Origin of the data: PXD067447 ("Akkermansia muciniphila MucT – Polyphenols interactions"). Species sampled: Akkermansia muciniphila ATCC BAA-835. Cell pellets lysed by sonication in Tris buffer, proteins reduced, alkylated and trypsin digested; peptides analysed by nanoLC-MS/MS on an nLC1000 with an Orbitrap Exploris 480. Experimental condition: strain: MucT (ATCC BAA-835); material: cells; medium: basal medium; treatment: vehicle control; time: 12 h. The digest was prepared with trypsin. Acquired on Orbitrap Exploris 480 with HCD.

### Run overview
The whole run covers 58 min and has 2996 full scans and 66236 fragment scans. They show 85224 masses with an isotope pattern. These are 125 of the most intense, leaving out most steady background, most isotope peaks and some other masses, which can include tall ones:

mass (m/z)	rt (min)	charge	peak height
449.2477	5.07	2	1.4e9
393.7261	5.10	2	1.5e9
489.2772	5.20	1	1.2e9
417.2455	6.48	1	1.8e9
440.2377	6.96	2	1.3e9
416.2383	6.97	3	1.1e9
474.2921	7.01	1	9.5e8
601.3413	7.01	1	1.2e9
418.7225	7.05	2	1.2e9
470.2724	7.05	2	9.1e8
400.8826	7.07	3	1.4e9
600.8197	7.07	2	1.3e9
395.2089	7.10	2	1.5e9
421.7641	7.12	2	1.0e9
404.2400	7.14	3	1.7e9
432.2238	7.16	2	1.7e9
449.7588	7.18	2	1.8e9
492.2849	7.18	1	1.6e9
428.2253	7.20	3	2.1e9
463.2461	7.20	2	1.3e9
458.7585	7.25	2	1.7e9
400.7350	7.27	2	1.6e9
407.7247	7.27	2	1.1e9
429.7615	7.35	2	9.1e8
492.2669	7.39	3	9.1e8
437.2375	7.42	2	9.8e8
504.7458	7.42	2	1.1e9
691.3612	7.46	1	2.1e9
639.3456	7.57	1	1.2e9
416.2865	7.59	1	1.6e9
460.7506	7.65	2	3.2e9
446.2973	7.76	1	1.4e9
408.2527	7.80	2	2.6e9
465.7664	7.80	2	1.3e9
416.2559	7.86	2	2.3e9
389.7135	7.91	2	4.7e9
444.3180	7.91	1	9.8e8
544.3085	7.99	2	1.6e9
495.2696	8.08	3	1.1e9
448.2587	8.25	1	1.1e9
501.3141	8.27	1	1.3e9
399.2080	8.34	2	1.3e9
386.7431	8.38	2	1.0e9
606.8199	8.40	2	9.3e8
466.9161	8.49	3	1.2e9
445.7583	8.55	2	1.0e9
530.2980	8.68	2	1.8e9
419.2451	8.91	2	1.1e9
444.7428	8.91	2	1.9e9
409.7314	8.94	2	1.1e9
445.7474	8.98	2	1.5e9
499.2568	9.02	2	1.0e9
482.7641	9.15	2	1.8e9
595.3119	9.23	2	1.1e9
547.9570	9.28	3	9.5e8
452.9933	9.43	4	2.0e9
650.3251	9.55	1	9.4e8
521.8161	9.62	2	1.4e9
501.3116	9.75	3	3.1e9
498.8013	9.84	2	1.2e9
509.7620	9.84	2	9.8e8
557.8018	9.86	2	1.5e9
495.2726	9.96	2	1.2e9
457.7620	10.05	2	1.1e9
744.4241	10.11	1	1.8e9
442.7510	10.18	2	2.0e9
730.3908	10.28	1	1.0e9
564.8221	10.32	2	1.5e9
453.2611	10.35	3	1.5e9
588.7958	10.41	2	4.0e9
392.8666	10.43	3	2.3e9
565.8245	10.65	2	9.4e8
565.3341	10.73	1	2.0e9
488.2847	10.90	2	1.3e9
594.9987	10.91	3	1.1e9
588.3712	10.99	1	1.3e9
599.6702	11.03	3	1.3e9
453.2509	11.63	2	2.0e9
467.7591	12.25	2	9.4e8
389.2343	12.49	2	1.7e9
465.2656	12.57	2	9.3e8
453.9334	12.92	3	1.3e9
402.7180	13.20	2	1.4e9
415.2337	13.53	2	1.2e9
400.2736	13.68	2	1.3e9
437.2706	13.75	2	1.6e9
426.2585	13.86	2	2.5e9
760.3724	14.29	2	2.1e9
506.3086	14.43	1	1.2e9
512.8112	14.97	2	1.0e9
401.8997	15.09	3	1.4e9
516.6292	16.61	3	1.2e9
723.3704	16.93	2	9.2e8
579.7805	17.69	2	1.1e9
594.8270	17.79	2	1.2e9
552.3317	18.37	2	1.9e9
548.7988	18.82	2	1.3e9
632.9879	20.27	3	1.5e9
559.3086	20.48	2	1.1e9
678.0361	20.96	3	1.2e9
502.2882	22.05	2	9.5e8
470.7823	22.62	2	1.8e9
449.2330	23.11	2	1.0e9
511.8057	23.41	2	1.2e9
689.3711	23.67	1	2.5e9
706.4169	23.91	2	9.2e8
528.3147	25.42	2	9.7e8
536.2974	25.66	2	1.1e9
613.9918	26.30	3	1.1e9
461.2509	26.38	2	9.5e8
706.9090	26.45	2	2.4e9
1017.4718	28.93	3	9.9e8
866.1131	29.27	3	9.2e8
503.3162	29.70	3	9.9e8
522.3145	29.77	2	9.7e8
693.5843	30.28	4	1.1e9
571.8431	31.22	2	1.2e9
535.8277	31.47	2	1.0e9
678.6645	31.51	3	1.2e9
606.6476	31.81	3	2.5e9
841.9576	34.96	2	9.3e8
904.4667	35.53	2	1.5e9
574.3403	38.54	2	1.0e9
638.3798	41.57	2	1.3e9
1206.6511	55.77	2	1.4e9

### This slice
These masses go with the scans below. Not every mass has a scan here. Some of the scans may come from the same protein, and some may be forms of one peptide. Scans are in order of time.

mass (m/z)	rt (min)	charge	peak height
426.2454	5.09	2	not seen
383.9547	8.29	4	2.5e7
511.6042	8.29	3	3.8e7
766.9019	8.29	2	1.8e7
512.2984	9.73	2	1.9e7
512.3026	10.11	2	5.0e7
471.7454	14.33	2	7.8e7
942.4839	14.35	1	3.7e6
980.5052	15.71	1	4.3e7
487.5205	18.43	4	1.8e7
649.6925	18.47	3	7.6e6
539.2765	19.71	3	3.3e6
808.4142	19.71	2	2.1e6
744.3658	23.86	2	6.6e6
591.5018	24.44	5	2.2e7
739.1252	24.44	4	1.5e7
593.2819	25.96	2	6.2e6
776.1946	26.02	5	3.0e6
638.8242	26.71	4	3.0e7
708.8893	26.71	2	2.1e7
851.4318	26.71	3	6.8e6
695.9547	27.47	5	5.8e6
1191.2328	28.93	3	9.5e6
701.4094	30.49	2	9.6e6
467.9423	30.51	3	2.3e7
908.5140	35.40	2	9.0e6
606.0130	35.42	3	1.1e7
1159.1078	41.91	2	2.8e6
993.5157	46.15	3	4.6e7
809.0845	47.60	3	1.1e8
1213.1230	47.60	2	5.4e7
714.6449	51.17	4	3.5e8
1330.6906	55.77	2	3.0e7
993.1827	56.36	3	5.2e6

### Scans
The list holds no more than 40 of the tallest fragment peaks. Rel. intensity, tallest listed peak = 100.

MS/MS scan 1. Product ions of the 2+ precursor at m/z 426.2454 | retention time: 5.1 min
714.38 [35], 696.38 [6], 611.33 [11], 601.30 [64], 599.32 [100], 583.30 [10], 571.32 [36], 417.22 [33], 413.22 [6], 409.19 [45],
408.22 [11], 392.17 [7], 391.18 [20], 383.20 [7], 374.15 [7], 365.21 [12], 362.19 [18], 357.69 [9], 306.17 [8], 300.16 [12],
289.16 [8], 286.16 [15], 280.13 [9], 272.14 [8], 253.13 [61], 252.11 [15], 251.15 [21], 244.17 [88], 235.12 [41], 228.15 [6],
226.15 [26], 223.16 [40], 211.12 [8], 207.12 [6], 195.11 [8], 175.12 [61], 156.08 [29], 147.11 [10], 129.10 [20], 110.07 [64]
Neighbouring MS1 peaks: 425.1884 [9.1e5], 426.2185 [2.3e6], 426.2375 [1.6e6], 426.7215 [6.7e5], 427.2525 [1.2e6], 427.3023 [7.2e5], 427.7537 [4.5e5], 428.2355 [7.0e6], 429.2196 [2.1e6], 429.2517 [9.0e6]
Fragment annotation: nothing assigned
Call: no confident match

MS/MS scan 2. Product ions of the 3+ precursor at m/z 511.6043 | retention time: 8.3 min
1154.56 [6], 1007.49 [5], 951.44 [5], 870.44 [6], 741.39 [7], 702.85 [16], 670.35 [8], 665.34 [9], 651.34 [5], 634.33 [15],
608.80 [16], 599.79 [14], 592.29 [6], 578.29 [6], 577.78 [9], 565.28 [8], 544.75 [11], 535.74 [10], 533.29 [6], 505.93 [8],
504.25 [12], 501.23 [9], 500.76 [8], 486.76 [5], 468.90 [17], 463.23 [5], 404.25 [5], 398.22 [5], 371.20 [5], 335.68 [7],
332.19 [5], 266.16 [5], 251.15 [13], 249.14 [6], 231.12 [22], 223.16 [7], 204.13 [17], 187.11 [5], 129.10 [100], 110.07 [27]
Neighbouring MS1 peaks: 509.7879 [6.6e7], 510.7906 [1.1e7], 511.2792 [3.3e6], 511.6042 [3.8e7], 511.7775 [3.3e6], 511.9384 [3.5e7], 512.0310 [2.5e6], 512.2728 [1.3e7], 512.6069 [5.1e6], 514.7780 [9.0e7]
Fragment annotation:
204.13: y2
404.25: y4
533.29: y5
670.35: y6
335.68: y6 2+
741.39: y7
371.20: y7 2+
870.44: y8
1007.49: y9
504.25: y9 2+
1154.56: y10
577.78: y10 2+
634.33: y11 2+
702.85: y12 2+
468.90: y12 3+
266.16: b2
332.19: b5 2+
500.76: b8 2+
565.28: b9 2+
608.80: b10 2+
665.34: b11 2+
187.11: y2-NH3
249.14: b2-NH3
599.79: b10-H2O 2+
505.93: parent-NH3 3+
223.16: int. HL-CO
251.15: int. HL
398.22: int. HLF
110.07: immonium H
Call: KHLFHEAHESLKG 99%
Protein: Transporter, hydrophobe/amphiphile efflux-1 (HAE1) family (Amuc_2042, B2UP81)

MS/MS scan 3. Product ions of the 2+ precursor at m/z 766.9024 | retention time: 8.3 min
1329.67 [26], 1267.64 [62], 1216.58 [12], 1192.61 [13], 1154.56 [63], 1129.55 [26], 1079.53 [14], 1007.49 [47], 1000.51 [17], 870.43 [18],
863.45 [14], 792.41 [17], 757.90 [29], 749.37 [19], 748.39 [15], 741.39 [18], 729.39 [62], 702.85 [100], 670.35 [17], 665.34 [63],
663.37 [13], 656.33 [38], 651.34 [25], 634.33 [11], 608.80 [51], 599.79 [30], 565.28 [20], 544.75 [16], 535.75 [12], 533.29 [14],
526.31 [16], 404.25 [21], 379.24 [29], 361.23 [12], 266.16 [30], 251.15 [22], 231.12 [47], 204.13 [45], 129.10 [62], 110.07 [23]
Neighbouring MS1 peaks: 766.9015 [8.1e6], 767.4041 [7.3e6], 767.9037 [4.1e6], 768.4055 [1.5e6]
Same neutral mass as scan 2, in a different charge state and at about the same time. The peaks in common include scan 2's y5, y6, y7, y8, y9, y10, y11 2+ and y12 2+.
Fragment annotation:
204.13: y2
404.25: y4
533.29: y5
670.35: y6
741.39: y7
870.43: y8
1007.49: y9
1154.56: y10
1267.64: y11
634.33: y11 2+
702.85: y12 2+
266.16: b2
379.24: b3
526.31: b4
663.37: b5
792.41: b6
863.45: b7
1000.51: b8
1129.55: b9
565.28: b9 2+
1216.58: b10
608.80: b10 2+
1329.67: b11
665.34: b11 2+
729.39: b12 2+
361.23: b3-H2O
599.79: b10-H2O 2+
656.33: b11-H2O 2+
757.90: parent-H2O 2+
251.15: int. HL
110.07: immonium H
Call: KHLFHEAHESLKG 99%
Protein: Transporter, hydrophobe/amphiphile efflux-1 (HAE1) family (Amuc_2042, B2UP81)

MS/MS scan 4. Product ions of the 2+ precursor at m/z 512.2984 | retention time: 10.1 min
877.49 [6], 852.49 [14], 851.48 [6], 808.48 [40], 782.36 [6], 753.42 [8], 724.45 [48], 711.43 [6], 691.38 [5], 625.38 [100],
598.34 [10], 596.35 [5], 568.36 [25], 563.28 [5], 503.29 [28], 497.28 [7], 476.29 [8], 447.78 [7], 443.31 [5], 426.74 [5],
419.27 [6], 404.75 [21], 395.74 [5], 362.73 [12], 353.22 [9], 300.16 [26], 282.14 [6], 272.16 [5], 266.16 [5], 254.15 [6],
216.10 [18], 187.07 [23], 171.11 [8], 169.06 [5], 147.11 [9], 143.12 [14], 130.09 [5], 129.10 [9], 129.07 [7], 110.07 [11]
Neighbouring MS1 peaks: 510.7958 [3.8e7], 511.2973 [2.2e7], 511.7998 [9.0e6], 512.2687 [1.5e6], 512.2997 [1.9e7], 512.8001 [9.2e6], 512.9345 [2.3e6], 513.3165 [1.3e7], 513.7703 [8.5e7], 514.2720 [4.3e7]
Fragment annotation:
147.11: y1
568.36: y5
625.38: y6
724.45: y7
362.73: y7 2+
419.27: y8 2+
447.78: y9 2+
187.07: b2
300.16: b3
877.49: b9
129.10: y1-H2O
130.09: y1-NH3
169.06: b2-H2O
282.14: b3-H2O
691.38: b7-H2O
272.16: a3
503.29: parent-H2O 2+
143.12: int. GL-CO
171.11: int. GL
254.15: int. VGP
Call: EGLVGPRPAK 90%
Protein: 4-hydroxy-tetrahydrodipicolinate reductase (dapB, B2UMF1)

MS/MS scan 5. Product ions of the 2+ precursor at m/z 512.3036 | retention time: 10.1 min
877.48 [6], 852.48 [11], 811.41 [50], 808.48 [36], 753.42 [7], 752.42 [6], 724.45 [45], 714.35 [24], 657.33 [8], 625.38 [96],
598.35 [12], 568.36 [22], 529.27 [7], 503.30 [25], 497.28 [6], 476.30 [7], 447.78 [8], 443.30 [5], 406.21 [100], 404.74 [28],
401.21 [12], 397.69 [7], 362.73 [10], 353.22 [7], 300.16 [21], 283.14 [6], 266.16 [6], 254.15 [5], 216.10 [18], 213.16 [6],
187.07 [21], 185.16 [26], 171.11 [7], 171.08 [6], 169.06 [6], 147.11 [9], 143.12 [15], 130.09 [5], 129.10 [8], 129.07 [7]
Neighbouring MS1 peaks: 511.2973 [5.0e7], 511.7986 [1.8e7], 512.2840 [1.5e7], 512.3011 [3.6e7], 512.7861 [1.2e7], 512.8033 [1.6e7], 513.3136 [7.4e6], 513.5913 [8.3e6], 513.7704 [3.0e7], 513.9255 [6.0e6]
The same precursor as scan 4 and at about the same time. The peaks in common include scan 4's b2, b3, y1, y5, y6, y7, y7 2+ and y9 2+.
Fragment annotation:
147.11: y1
568.36: y5
625.38: y6
724.45: y7
362.73: y7 2+
447.78: y9 2+
187.07: b2
300.16: b3
129.10: y1-H2O
130.09: y1-NH3
169.06: b2-H2O
503.30: parent-H2O 2+
254.15: int. VGP
Call: EGLVGPRPAK 99%
Protein: 4-hydroxy-tetrahydrodipicolinate reductase (dapB, B2UMF1)
Likely also present: LVPGQQPER (2+), giving b2 213.16, y3 401.21, y4 529.27, y5 657.33, y6 714.35, y7 811.41

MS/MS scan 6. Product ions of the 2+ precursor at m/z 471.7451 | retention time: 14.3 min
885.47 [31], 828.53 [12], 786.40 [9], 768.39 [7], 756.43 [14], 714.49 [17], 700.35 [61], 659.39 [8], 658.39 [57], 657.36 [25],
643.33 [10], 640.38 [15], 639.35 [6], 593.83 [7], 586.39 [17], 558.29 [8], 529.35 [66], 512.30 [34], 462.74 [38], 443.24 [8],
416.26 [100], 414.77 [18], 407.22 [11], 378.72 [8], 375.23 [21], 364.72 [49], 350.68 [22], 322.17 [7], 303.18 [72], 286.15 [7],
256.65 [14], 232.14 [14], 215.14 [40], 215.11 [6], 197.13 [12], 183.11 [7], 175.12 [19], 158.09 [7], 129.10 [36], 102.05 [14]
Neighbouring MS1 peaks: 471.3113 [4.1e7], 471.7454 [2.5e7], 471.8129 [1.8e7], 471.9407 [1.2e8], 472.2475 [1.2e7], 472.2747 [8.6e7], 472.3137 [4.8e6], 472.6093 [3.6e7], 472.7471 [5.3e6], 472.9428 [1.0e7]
Fragment annotation:
175.12: y1
375.23: y3
512.30: y4
256.65: y4 2+
643.33: y5
322.17: y5 2+
700.35: y6
350.68: y6 2+
407.22: y7 2+
158.09: y1-NH3
102.05: a1
215.14: a2
462.74: parent-H2O 2+
Call: EIGMHSLR 99%
Protein: 4-hydroxy-tetrahydrodipicolinate reductase (dapB, B2UMF1)

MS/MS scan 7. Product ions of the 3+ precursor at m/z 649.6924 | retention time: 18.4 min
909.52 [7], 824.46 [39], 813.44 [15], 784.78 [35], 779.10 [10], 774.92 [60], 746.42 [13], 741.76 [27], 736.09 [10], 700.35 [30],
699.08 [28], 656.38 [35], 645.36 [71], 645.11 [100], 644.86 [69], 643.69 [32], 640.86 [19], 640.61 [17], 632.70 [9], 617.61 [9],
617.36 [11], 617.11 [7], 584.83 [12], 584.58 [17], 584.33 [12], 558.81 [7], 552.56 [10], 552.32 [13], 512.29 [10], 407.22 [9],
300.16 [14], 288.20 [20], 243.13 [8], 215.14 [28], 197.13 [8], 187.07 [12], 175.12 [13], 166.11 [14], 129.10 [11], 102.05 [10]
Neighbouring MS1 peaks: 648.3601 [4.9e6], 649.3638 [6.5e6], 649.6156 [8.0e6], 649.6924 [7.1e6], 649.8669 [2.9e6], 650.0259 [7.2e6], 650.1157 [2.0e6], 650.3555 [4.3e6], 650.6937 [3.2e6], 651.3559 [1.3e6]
Against scan 5, this peptide measures about 923.46 Da heavier. The peaks in common include that scan's b2 and b3. Shifted by that mass, divided by the ion's charge: that scan's y7 2+ to 824.46 (y15 2+ here), y9 2+ to 909.52 (y17 2+ here).
Fragment annotation:
175.12: y1
288.20: y2
512.29: y4
700.35: y6
813.44: y7
407.22: y7 2+
746.42: y13 2+
774.92: y14 2+
824.46: y15 2+
909.52: y17 2+
187.07: b2
300.16: b3
558.81: b11-H2O 2+
102.05: a1
643.69: parent-H2O 3+
Call: EGLVGPRPAKEIGMHSLR 99%
Protein: 4-hydroxy-tetrahydrodipicolinate reductase (dapB, B2UMF1)

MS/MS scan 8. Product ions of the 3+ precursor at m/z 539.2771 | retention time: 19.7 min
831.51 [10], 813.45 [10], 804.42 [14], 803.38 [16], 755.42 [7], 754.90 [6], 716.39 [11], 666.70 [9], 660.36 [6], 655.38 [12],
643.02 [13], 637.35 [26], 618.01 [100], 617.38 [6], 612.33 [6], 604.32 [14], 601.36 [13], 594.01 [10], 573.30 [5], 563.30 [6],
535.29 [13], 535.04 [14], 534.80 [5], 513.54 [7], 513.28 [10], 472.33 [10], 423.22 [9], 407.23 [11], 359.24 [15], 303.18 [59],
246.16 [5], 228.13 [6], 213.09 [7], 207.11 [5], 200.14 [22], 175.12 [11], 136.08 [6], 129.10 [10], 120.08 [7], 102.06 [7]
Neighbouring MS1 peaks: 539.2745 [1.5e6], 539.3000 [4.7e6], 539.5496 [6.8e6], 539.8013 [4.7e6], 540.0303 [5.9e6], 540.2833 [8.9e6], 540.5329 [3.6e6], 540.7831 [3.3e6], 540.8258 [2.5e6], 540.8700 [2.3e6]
Fragment annotation:
175.12: y1
246.16: y2
359.24: y3
472.33: y4
601.36: y5
716.39: y6
813.45: y7
407.23: y7 2+
803.38: b7
102.06: immonium E
Call: KTVETEDPDEIIAR 99%
Protein: Transporter, hydrophobe/amphiphile efflux-1 (HAE1) family (Amuc_2042, B2UP81)

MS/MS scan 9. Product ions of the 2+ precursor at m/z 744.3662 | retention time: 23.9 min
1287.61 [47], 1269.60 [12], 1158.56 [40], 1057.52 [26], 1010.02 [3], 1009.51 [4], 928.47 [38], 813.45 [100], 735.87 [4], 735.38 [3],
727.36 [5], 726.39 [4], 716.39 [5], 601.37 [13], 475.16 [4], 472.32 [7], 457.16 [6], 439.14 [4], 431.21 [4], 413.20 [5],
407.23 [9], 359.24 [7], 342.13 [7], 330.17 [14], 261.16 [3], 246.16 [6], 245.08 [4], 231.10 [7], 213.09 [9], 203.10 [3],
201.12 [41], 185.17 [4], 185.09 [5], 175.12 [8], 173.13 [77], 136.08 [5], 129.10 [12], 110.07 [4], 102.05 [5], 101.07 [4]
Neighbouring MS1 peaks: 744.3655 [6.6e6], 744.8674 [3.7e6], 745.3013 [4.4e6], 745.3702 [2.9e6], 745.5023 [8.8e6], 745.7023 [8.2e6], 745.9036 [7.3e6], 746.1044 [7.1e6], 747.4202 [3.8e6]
Compared with scan 8, the neutral mass is about 128.09 Da lighter. Shared peaks include scan 8's y1, y2, y3, y4, y5, y6, y7 and y7 2+.
Fragment annotation:
175.12: y1
246.16: y2
359.24: y3
472.32: y4
601.37: y5
716.39: y6
813.45: y7
407.23: y7 2+
928.47: y8
1057.52: y9
1158.56: y10
1287.61: y11
201.12: b2
330.17: b3
431.21: b4
1269.60: y11-H2O
413.20: b4-H2O
173.13: a2
185.09: int. DP-CO
203.10: int. ET-CO
213.09: int. DP
231.10: int. ET
245.08: int. ED
342.13: int. EDP
457.16: int. EDPD
475.16: int. ETED
102.05: immonium E
Call: TVETEDPDEIIAR 99%
Protein: Transporter, hydrophobe/amphiphile efflux-1 (HAE1) family (Amuc_2042, B2UP81)

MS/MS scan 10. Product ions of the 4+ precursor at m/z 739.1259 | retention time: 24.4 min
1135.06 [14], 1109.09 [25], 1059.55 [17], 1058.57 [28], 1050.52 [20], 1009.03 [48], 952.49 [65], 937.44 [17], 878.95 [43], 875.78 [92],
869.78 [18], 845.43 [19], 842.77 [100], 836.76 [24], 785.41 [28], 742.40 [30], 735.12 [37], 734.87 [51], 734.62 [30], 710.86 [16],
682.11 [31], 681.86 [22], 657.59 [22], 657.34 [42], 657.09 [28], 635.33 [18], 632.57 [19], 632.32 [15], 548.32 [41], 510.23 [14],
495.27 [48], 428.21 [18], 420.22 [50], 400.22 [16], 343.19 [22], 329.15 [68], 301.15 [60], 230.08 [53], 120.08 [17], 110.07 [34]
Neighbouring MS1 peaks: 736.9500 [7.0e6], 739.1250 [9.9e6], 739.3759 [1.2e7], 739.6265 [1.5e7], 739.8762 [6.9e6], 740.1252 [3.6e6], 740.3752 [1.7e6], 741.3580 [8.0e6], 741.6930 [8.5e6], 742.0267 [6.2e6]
Fragment annotation:
420.22: y4
548.32: y5
343.19: y6 2+
742.40: y13 2+
495.27: y13 3+
878.95: y16 2+
952.49: y17 2+
635.33: y17 3+
1009.03: y18 2+
1058.57: y19 2+
1109.09: y20 2+
785.41: y21 3+
842.77: y23 3+
875.78: y24 3+
681.86: y25 4+
230.08: b3
329.15: b4
428.21: b5
937.44: b10
1050.52: b11
1135.06: b22 2+
845.43: b24 3+
301.15: a4
400.22: a5
734.62: parent-H2O 4+
734.87: parent-NH3 4+
110.07: immonium H
120.08: immonium F
682.11: y25 4+ M+1
735.12: parent-NH3 4+ M+1
Call: GGDVVGDHTVIFASDGERLELTHKASSR 90%
Protein: 4-hydroxy-tetrahydrodipicolinate reductase (dapB, B2UMF1)

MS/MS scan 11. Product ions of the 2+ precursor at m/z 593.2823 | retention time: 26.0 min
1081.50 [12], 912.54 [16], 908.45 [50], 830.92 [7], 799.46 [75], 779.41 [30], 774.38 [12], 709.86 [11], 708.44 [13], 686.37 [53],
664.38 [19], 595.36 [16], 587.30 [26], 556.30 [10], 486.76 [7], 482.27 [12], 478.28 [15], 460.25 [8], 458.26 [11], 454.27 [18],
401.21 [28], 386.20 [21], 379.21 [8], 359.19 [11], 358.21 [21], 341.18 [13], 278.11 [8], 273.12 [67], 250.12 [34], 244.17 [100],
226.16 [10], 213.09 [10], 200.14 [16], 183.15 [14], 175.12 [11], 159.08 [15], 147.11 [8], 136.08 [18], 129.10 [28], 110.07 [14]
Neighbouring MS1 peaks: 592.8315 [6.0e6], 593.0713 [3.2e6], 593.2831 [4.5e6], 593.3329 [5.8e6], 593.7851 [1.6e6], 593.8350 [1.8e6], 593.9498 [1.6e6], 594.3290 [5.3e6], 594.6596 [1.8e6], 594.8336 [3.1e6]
Fragment annotation:
175.12: y1
379.21: y3
478.28: y4
664.38: y6
779.41: y7
908.45: y8
278.11: b2
250.12: a2
136.08: immonium Y
Call: NYEDSVVFGR 99%
Protein: 4-hydroxy-tetrahydrodipicolinate reductase (dapB, B2UMF1)
Likely also present: TGNILVEVDPK (2+), giving y1 147.11, b2 159.08, y2 244.17, b3 273.12, y3 359.19, b4 386.20, y4 458.26, y5 587.30, y6 686.37, y7 799.46, y8 912.54

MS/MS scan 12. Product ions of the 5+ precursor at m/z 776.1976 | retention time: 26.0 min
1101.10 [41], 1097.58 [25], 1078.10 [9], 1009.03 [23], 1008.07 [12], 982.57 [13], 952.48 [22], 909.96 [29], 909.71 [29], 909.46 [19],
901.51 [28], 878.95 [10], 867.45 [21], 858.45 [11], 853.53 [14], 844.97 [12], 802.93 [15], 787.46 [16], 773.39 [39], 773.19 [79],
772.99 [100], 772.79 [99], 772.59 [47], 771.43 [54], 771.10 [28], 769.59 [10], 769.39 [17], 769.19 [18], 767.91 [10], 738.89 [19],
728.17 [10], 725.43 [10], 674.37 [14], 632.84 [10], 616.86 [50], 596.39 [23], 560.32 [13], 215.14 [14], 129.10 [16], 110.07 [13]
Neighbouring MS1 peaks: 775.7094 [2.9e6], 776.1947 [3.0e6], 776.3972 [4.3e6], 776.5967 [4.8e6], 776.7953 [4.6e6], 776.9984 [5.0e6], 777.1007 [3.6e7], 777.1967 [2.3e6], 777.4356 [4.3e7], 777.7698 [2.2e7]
Relative to scan 10, the neutral mass is about 923.48 Da heavier. Recurring here: scan 10's y16 2+, y17 2+ and y18 2+.
Fragment annotation:
878.95: y16 2+
952.48: y17 2+
1009.03: y18 2+
769.39: y7-NH3
215.14: a2
772.59: parent-H2O 5+
772.79: parent-NH3 5+
110.07: immonium H
772.99: parent-NH3 5+ M+1
773.19: parent-NH3 5+ M+2
773.39: parent-NH3 5+ M+3
Call: EIGMHSLRGGDVVGDHTVIFASDGERLELTHKASSR 60%
Protein: 4-hydroxy-tetrahydrodipicolinate reductase (dapB, B2UMF1), if the peptide is right
Likely also present: KGENVIDILDLHEKEPKPVR (3+), giving y5 596.39, y6 725.43, y7 853.53, y8 982.57, b10 1097.58

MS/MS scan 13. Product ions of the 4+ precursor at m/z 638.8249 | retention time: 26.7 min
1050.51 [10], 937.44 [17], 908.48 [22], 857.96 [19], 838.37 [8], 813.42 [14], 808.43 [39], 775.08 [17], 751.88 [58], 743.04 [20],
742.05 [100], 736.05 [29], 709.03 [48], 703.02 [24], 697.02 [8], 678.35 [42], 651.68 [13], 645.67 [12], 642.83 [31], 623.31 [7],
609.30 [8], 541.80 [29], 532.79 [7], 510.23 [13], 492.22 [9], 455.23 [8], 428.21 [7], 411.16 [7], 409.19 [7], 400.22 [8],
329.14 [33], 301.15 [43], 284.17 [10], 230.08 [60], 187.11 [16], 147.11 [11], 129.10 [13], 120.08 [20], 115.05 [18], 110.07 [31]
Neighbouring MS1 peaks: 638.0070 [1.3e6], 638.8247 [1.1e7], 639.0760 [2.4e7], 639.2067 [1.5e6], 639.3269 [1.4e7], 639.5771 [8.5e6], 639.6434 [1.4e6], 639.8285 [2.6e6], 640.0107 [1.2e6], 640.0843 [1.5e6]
Relative to scan 10, this peptide measures about 401.20 Da lighter. The peaks in common include scan 10's b3, b4, b5, b10 and b11. Moved by the same mass, divided by the ion's charge: scan 10's y5 to 147.11 (y1 here), y13 2+ to 541.80 (y9 2+ here), y16 2+ to 678.35 (y12 2+ here), y17 2+ to 751.88 (y13 2+ here), y18 2+ to 808.43 (y14 2+ here).
Fragment annotation:
147.11: y1
284.17: y2
541.80: y9 2+
642.83: y11 2+
678.35: y12 2+
751.88: y13 2+
808.43: y14 2+
857.96: y15 2+
908.48: y16 2+
651.68: y17 3+
709.03: y19 3+
742.05: y20 3+
775.08: y21 3+
813.42: y22 3+
115.05: b2
230.08: b3
329.14: b4
428.21: b5
838.37: b9
937.44: b10
1050.51: b11
129.10: y1-H2O
532.79: y9-H2O 2+
301.15: a4
400.22: a5
409.19: int. VGDH
411.16: int. GDHT
110.07: immonium H
120.08: immonium F
Call: GGDVVGDHTVIFASDGERLELTHK 99%
Protein: 4-hydroxy-tetrahydrodipicolinate reductase (dapB, B2UMF1)

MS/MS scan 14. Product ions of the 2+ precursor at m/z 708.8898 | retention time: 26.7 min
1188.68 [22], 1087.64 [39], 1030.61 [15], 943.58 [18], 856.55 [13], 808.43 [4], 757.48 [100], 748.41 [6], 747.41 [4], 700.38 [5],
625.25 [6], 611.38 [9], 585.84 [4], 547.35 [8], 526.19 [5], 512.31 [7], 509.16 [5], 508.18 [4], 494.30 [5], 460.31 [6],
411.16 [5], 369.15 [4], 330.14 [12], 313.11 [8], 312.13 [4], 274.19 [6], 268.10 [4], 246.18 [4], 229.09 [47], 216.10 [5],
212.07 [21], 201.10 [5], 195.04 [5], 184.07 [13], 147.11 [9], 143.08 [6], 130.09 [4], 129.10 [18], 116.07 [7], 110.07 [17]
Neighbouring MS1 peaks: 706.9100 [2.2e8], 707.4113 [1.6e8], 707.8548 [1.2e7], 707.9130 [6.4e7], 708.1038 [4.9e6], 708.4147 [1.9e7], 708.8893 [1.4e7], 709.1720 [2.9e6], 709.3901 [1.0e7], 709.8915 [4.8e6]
Fragment annotation:
147.11: y1
246.18: y2
460.31: y4
547.35: y5
757.48: y7
856.55: y8
943.58: y9
1030.61: y10
1087.64: y11
1188.68: y12
229.09: b2
330.14: b3
129.10: y1-H2O
130.09: y1-NH3
585.84: y12-H2O 2+
212.07: b2-NH3
312.13: b3-H2O
313.11: b3-NH3
369.15: b4-H2O
201.10: a2
700.38: parent-NH3 2+
216.10: int. NT
611.38: int. PLSTLV
Call: NNTGSSVPLSTLVK 99%
Protein: Transporter, hydrophobe/amphiphile efflux-1 (HAE1) family (Amuc_2042, B2UP81)

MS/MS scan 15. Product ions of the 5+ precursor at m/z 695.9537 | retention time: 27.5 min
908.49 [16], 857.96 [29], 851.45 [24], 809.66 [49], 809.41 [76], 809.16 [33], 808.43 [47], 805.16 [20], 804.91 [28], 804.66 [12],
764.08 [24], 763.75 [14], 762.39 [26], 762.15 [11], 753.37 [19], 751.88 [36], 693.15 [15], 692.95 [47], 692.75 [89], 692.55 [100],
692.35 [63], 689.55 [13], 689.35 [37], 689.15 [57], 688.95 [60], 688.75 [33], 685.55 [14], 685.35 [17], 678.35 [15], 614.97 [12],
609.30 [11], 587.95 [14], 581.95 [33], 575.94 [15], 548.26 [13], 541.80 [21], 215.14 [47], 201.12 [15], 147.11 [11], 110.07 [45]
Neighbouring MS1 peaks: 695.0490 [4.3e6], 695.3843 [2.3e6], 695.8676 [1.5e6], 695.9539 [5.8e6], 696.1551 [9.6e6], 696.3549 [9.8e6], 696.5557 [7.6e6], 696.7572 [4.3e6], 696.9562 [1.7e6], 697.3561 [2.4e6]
Compared with scan 13, the neutral mass is about 923.46 Da heavier. Shared peaks include that scan's y1, y9 2+, y12 2+, y13 2+, y14 2+, y15 2+ and y16 2+.
Fragment annotation:
147.11: y1
541.80: y9 2+
678.35: y12 2+
751.88: y13 2+
808.43: y14 2+
857.96: y15 2+
908.49: y16 2+
587.95: b17 3+
753.37: b15-H2O 2+
215.14: a2
692.35: parent-H2O 5+
692.55: parent-NH3 5+
110.07: immonium H
692.75: parent-NH3 5+ M+1
692.95: parent-NH3 5+ M+2
693.15: parent-NH3 5+ M+3
Call: EIGMHSLRGGDVVGDHTVIFASDGERLELTHK 60%
Protein: 4-hydroxy-tetrahydrodipicolinate reductase (dapB, B2UMF1), if the peptide is right

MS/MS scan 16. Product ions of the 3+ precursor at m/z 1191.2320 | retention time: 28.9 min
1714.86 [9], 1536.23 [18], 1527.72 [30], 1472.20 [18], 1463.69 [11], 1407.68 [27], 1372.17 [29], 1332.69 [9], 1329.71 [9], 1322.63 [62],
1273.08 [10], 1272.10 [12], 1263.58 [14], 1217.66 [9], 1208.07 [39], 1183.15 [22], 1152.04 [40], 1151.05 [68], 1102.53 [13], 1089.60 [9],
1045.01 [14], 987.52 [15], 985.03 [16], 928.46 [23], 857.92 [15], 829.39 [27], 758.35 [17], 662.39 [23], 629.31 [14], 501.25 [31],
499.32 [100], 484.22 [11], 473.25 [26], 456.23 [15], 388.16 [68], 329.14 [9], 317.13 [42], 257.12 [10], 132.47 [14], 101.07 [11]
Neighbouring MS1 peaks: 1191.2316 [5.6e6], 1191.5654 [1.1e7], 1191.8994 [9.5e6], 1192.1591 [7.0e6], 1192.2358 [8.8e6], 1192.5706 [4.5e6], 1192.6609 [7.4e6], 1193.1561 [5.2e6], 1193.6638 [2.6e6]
Fragment annotation:
499.32: y5
662.39: y6
1089.60: y10
1217.66: y11
1332.69: y12
1714.86: y16
857.92: y16 2+
1045.01: y19 2+
1102.53: y20 2+
1151.05: y21 2+
1208.07: y22 2+
1272.10: y23 2+
1322.63: y24 2+
1372.17: y25 2+
1407.68: y26 2+
1472.20: y27 2+
1536.23: y28 2+
317.13: b3
388.16: b4
501.25: b5
629.31: b6
758.35: b7
829.39: b8
928.46: b9
1263.58: y23-NH3 2+
1463.69: y27-NH3 2+
1527.72: y28-NH3 2+
484.22: b5-NH3
473.25: a5
257.12: int. GQA
101.07: immonium Q
Call: MGQAIQEAVTQNPDTC[+71.0371]VGSTHDQGQELYPALAK 70%
Protein: 4-hydroxy-tetrahydrodipicolinate reductase (dapB, B2UMF1), if the peptide is right

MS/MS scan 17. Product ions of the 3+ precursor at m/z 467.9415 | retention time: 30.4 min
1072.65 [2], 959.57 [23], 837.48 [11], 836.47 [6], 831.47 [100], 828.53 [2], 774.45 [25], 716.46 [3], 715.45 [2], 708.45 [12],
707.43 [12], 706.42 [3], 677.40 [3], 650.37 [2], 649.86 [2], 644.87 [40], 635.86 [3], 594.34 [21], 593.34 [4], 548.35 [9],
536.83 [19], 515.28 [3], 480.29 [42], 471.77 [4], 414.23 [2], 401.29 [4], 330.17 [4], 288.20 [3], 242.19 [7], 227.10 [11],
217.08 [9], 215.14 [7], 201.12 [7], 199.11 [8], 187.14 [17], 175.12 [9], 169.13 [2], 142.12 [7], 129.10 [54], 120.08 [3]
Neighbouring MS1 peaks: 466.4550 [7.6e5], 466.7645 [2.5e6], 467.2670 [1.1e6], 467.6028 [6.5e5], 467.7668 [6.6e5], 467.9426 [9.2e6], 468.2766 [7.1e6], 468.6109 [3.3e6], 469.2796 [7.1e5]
Fragment annotation:
175.12: y1
288.20: y2
401.29: y3
548.35: y4
677.40: y5
774.45: y6
831.47: y7
959.57: y8
480.29: y8 2+
1072.65: y9
536.83: y9 2+
594.34: y10 2+
644.87: y11 2+
215.14: b2
330.17: b3
471.77: y8-NH3 2+
635.86: y11-H2O 2+
187.14: a2
199.11: int. PE-CO
217.08: int. TD
227.10: int. PE
242.19: int. IK
414.23: int. DIKG
120.08: immonium F
Call: ITDIKGPEFLLR 99%
Protein: Transporter, hydrophobe/amphiphile efflux-1 (HAE1) family (Amuc_2042, B2UP81)

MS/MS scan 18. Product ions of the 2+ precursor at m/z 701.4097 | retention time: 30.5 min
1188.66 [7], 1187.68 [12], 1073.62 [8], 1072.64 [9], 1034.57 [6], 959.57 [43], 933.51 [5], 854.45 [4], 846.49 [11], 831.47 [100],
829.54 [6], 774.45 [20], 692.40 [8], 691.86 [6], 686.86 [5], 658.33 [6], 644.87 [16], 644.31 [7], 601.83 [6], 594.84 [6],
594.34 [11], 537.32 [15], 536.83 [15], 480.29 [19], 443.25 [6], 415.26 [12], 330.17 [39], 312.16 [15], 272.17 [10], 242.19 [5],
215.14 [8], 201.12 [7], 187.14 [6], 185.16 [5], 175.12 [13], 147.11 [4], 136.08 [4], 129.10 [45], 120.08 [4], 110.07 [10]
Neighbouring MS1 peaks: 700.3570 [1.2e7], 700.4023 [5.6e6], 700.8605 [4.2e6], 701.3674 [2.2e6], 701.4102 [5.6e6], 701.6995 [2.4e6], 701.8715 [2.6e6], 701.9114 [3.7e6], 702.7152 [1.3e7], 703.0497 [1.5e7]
Same neutral mass as scan 17, at another charge and at about the same time. Recurring here: scan 17's y6, y7, y8, y8 2+, y9, y9 2+, y10 2+ and y11 2+.
Fragment annotation:
175.12: y1
774.45: y6
831.47: y7
959.57: y8
480.29: y8 2+
1072.64: y9
536.83: y9 2+
1187.68: y10
594.34: y10 2+
644.87: y11 2+
215.14: b2
330.17: b3
443.25: b4
854.45: b8
312.16: b3-H2O
187.14: a2
415.26: a4
242.19: int. IK
120.08: immonium F
Call: ITDIKGPEFLLR 99%
Protein: Transporter, hydrophobe/amphiphile efflux-1 (HAE1) family (Amuc_2042, B2UP81)

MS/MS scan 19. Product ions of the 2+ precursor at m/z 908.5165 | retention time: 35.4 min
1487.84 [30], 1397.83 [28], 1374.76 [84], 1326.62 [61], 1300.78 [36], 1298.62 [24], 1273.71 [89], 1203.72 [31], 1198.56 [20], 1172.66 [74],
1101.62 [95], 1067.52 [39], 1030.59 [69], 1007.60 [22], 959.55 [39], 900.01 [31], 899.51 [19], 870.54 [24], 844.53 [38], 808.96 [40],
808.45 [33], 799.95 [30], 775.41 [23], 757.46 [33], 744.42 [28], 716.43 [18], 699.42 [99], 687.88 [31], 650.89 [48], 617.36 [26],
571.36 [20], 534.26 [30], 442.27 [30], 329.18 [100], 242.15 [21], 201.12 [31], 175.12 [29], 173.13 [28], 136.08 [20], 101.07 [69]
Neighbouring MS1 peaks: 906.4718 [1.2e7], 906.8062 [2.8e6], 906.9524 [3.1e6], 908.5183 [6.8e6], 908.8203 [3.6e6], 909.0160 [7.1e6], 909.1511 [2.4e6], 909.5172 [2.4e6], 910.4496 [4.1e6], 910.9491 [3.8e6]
Fragment annotation:
175.12: y1
617.36: y5
716.43: y6
844.53: y7
959.55: y8
1030.59: y9
1101.62: y10
1172.66: y11
1273.71: y12
1374.76: y13
687.88: y13 2+
1487.84: y14
744.42: y14 2+
808.45: y15 2+
201.12: b2
329.18: b3
442.27: b4
799.95: y15-NH3 2+
173.13: a2
899.51: parent-H2O 2+
900.01: parent-NH3 2+
242.15: int. LQ
101.07: immonium Q
808.96: y15 2+ M+1
Call: SLQLTTAAADKVSELIR 99%
Protein: Transporter, hydrophobe/amphiphile efflux-1 (HAE1) family (Amuc_2042, B2UP81)
Likely also present: YRVDGALYEMQPPPVHLSVPVISR (3+), giving y5 571.36, y7 757.46, b7 775.41, y8 870.54, y9 1007.60, b9 1067.52, b10 1198.56, y11 1203.72, y12 1300.78, b11 1326.62, y13 1397.83

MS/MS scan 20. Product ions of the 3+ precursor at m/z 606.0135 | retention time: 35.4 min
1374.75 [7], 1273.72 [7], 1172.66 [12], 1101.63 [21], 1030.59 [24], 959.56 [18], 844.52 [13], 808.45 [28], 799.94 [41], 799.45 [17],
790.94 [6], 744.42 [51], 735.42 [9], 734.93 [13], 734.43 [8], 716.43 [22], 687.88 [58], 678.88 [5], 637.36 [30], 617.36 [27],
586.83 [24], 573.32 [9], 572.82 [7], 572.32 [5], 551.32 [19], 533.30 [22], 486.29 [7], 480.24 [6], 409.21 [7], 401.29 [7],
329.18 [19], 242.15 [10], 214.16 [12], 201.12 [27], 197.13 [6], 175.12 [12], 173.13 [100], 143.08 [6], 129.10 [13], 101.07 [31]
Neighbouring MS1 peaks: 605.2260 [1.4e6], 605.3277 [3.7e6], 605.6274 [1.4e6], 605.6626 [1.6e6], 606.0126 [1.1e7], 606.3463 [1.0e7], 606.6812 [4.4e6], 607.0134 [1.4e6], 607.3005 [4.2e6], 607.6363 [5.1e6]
Same neutral mass as scan 19, at another charge and at about the same time. The peaks in common include that scan's y9, y10, y11, y12, y13, y13 2+, y14 2+ and y15 2+.
Fragment annotation:
175.12: y1
401.29: y3
617.36: y5
716.43: y6
844.52: y7
959.56: y8
1030.59: y9
1101.63: y10
551.32: y10 2+
1172.66: y11
586.83: y11 2+
1273.72: y12
637.36: y12 2+
1374.75: y13
687.88: y13 2+
744.42: y14 2+
808.45: y15 2+
201.12: b2
329.18: b3
678.88: y13-H2O 2+
735.42: y14-H2O 2+
799.45: y15-H2O 2+
799.94: y15-NH3 2+
173.13: a2
143.08: int. AA
214.16: int. LQ-CO
242.15: int. LQ
101.07: immonium Q
Call: SLQLTTAAADKVSELIR 99%
Protein: Transporter, hydrophobe/amphiphile efflux-1 (HAE1) family (Amuc_2042, B2UP81)

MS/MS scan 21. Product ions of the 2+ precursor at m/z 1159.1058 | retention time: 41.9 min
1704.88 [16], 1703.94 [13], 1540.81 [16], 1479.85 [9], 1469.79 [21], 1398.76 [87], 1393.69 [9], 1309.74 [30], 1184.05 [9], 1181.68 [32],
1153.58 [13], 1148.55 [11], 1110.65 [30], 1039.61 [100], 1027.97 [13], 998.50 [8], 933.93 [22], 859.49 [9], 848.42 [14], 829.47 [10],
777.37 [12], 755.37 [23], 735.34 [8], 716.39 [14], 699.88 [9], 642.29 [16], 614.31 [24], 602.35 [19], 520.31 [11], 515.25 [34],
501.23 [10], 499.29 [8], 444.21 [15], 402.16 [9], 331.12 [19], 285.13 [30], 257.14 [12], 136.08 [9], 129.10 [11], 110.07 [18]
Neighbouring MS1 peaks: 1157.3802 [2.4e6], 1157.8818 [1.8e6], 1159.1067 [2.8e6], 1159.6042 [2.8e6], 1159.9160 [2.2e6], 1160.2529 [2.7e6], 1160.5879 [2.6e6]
Fragment annotation:
859.49: y8
1398.76: y14
699.88: y14 2+
1469.79: y15
1540.81: y16
331.12: b4
444.21: b5
515.25: b6
614.31: b7
777.37: b8
848.42: b9
129.10: y1-H2O
998.50: b11-H2O
136.08: immonium Y
Call: DSGAIAVYAAPGSNAINTVDALVK 90%
Protein: Transporter, hydrophobe/amphiphile efflux-1 (HAE1) family (Amuc_2042, B2UP81)
Likely also present: HFLEDIKDGVYDGYVDMGIQAAPILNPAMRK (3+), giving b2 285.13, y5 602.35, b5 642.29, y6 716.39, b6 755.37, y7 829.47, y9 1039.61, y10 1110.65, y11 1181.68, y12 1309.74, y14 1479.85

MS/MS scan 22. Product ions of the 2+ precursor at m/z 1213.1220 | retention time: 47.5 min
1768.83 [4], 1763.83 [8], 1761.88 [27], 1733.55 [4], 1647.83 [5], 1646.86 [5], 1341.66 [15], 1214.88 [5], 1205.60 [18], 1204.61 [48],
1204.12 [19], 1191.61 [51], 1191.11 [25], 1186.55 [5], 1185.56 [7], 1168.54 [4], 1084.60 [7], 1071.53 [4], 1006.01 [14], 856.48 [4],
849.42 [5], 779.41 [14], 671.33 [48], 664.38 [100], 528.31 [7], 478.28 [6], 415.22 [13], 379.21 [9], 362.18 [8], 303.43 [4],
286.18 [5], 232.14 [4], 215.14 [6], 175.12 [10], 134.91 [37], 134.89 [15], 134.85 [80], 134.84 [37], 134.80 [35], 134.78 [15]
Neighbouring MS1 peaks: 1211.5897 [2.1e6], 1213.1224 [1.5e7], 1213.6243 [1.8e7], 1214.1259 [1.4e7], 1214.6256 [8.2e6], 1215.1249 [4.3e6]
Relative to scan 11, this peptide measures about 1239.68 Da heavier. The peaks in common include scan 11's y1, y3, y4, y6 and y7.
Fragment annotation:
175.12: y1
232.14: y2
379.21: y3
478.28: y4
664.38: y6
779.41: y7
1071.53: y9
1185.56: y10
1341.66: y11
671.33: y11 2+
849.42: y15 2+
1006.01: y18 2+
215.14: b2
286.18: b3
415.22: b4
528.31: b5
856.48: b9
1084.60: b11
1646.86: b15
1761.88: b16
362.18: y3-NH3
1168.54: y10-NH3
1204.12: parent-H2O 2+
1204.61: parent-NH3 2+
Call: TLAEILSGAIDRNYEDSVVFGR 99%
Protein: 4-hydroxy-tetrahydrodipicolinate reductase (dapB, B2UMF1)

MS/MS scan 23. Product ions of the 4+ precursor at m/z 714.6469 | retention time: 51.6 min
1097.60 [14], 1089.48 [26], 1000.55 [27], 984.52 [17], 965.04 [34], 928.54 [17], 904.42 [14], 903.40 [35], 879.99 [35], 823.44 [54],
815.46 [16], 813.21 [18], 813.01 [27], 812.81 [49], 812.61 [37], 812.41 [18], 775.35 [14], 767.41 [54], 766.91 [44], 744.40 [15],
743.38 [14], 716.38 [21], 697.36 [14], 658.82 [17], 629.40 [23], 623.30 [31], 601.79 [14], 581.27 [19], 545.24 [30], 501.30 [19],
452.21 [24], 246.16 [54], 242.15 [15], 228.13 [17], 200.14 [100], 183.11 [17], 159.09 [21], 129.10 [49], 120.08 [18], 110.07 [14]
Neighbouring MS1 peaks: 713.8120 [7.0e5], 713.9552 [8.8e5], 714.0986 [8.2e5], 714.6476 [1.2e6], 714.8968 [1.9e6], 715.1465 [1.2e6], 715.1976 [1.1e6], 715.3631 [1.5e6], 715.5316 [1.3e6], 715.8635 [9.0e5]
Fragment annotation: nothing assigned
Call: no peptide assigned

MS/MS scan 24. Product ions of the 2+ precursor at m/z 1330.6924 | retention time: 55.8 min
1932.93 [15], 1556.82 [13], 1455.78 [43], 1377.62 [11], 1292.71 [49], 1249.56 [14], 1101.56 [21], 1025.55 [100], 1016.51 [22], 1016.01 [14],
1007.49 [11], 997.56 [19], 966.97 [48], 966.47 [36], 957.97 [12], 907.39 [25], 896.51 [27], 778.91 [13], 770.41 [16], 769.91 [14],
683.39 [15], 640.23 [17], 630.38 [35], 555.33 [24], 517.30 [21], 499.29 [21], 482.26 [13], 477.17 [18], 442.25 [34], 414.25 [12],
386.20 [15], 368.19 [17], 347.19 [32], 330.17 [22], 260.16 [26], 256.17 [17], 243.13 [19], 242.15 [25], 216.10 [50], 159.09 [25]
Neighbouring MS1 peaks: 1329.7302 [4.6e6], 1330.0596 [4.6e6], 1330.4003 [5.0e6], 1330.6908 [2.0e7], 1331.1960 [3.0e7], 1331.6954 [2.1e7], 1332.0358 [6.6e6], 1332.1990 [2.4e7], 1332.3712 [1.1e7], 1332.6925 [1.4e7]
Fragment annotation:
260.16: y2
347.19: y3
517.30: y5
630.38: y6
256.17: b3
442.25: b4
555.33: b5
683.39: b6
896.51: b8
1025.55: b9
1292.71: b12
1455.78: b13
1556.82: b14
778.91: b14 2+
966.47: b17 2+
1016.01: b18 2+
242.15: y2-H2O
243.13: y2-NH3
330.17: y3-NH3
499.29: y5-H2O
1101.56: y20-NH3 2+
769.91: b14-H2O 2+
770.41: b14-NH3 2+
1007.49: b18-NH3 2+
414.25: a4
997.56: a9
216.10: int. SQ
386.20: int. GLSQ
477.17: int. TMED
159.09: immonium W
966.97: b17 2+ M+1
1016.51: b18 2+ M+1
Call: AALWLQGREPGLYTMEDVLGLSQL 99%
Protein: 4-hydroxy-tetrahydrodipicolinate reductase (dapB, B2UMF1)

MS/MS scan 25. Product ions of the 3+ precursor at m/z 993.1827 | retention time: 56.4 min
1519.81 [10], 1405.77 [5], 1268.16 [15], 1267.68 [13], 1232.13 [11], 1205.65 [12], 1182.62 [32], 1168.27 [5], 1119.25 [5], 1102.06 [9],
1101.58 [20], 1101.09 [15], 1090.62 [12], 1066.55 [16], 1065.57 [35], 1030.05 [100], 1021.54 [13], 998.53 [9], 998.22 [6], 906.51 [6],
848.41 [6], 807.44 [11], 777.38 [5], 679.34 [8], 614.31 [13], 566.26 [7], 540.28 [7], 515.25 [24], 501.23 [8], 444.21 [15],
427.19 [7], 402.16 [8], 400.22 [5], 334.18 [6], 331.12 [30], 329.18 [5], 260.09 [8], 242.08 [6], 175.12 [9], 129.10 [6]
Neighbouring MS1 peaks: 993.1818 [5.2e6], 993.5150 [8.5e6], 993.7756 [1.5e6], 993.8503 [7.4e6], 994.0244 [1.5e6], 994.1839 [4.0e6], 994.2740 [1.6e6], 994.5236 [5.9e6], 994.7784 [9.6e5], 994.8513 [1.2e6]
Against scan 21, the neutral mass is about 660.33 Da heavier. Recurring here: that scan's b4, b5, b6, b7, b8 and b9. Shifted by that mass, divided by the ion's charge: that scan's y8 to 1519.81 (y13 here), y14 2+ to 1030.05 (y19 2+ here).
Fragment annotation:
175.12: y1
566.26: y4
679.34: y5
807.44: y6
906.51: y7
1090.62: y9
1205.65: y10
1405.77: y12
1519.81: y13
1030.05: y19 2+
1065.57: y20 2+
1101.09: y21 2+
1182.62: y22 2+
1232.13: y23 2+
1267.68: y24 2+
260.09: b3
331.12: b4
444.21: b5
515.25: b6
614.31: b7
777.38: b8
848.41: b9
402.16: y3-NH3
1021.54: y19-NH3 2+
242.08: b3-H2O
329.18: int. INT
334.18: int. AVY
400.22: int. AINT
427.19: int. PGSNA
540.28: int. PGSNAI
Call: DSGAIAVYAAPGSNAINTVDALVKLFEDR 99%
Protein: Transporter, hydrophobe/amphiphile efflux-1 (HAE1) family (Amuc_2042, B2UP81)

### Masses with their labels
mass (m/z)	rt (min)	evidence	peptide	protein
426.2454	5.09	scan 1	no label	-
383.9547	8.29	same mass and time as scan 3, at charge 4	KHLFHEAHESLKG	Transporter, hydrophobe/amphiphile efflux-1 (HAE1) family (B2UP81)
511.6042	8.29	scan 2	KHLFHEAHESLKG	Transporter, hydrophobe/amphiphile efflux-1 (HAE1) family (B2UP81)
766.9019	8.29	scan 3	KHLFHEAHESLKG	Transporter, hydrophobe/amphiphile efflux-1 (HAE1) family (B2UP81)
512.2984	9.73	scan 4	EGLVGPRPAK	dapB
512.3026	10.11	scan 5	EGLVGPRPAK	dapB
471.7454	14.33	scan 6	EIGMHSLR	dapB
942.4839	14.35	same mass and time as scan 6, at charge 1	EIGMHSLR	dapB
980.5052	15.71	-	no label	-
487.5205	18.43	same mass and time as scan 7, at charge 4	EGLVGPRPAKEIGMHSLR	dapB
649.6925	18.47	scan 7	EGLVGPRPAKEIGMHSLR	dapB
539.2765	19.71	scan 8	KTVETEDPDEIIAR	Transporter, hydrophobe/amphiphile efflux-1 (HAE1) family (B2UP81)
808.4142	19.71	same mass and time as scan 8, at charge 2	KTVETEDPDEIIAR	Transporter, hydrophobe/amphiphile efflux-1 (HAE1) family (B2UP81)
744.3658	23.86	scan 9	TVETEDPDEIIAR	Transporter, hydrophobe/amphiphile efflux-1 (HAE1) family (B2UP81)
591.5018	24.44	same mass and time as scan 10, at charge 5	GGDVVGDHTVIFASDGERLELTHKASSR	dapB
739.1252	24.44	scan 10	GGDVVGDHTVIFASDGERLELTHKASSR	dapB
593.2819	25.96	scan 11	NYEDSVVFGR	dapB
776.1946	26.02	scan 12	EIGMHSLRGGDVVGDHTVIFASDGERLELTHKASSR (uncertain)	dapB, if the peptide is right
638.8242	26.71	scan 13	GGDVVGDHTVIFASDGERLELTHK	dapB
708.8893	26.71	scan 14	NNTGSSVPLSTLVK	Transporter, hydrophobe/amphiphile efflux-1 (HAE1) family (B2UP81)
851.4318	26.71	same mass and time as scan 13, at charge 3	GGDVVGDHTVIFASDGERLELTHK	dapB
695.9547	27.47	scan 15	EIGMHSLRGGDVVGDHTVIFASDGERLELTHK (uncertain)	dapB, if the peptide is right
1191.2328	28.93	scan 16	MGQAIQEAVTQNPDTC[+71.0371]VGSTHDQGQELYPALAK (uncertain)	dapB, if the peptide is right
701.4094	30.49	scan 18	ITDIKGPEFLLR	Transporter, hydrophobe/amphiphile efflux-1 (HAE1) family (B2UP81)
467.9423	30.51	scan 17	ITDIKGPEFLLR	Transporter, hydrophobe/amphiphile efflux-1 (HAE1) family (B2UP81)
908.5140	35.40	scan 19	SLQLTTAAADKVSELIR	Transporter, hydrophobe/amphiphile efflux-1 (HAE1) family (B2UP81)
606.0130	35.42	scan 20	SLQLTTAAADKVSELIR	Transporter, hydrophobe/amphiphile efflux-1 (HAE1) family (B2UP81)
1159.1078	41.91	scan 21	DSGAIAVYAAPGSNAINTVDALVK	Transporter, hydrophobe/amphiphile efflux-1 (HAE1) family (B2UP81)
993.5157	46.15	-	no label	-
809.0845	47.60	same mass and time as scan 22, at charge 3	TLAEILSGAIDRNYEDSVVFGR	dapB
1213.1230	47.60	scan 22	TLAEILSGAIDRNYEDSVVFGR	dapB
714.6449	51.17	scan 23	no label	-
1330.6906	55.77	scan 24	AALWLQGREPGLYTMEDVLGLSQL	dapB
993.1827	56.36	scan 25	DSGAIAVYAAPGSNAINTVDALVKLFEDR	Transporter, hydrophobe/amphiphile efflux-1 (HAE1) family (B2UP81)

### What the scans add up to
- Scans 2, 3, 8, 9, 14, 17, 18, 19, 20, 21 and 25: 8 peptides of Transporter, hydrophobe/amphiphile efflux-1 (HAE1) family (Amuc_2042, B2UP81). These scans cover residues 285-313, 581-597, 796-821 and 1045-1071 of its 1071 residues.
- Scans 4, 5, 6, 7, 10, 11, 13, 22 and 24: 8 peptides of 4-hydroxy-tetrahydrodipicolinate reductase (dapB, B2UMF1). These scans cover residues 146-213 and 223-246 of its 246 residues. Scans 12, 15 and 16 may belong here too.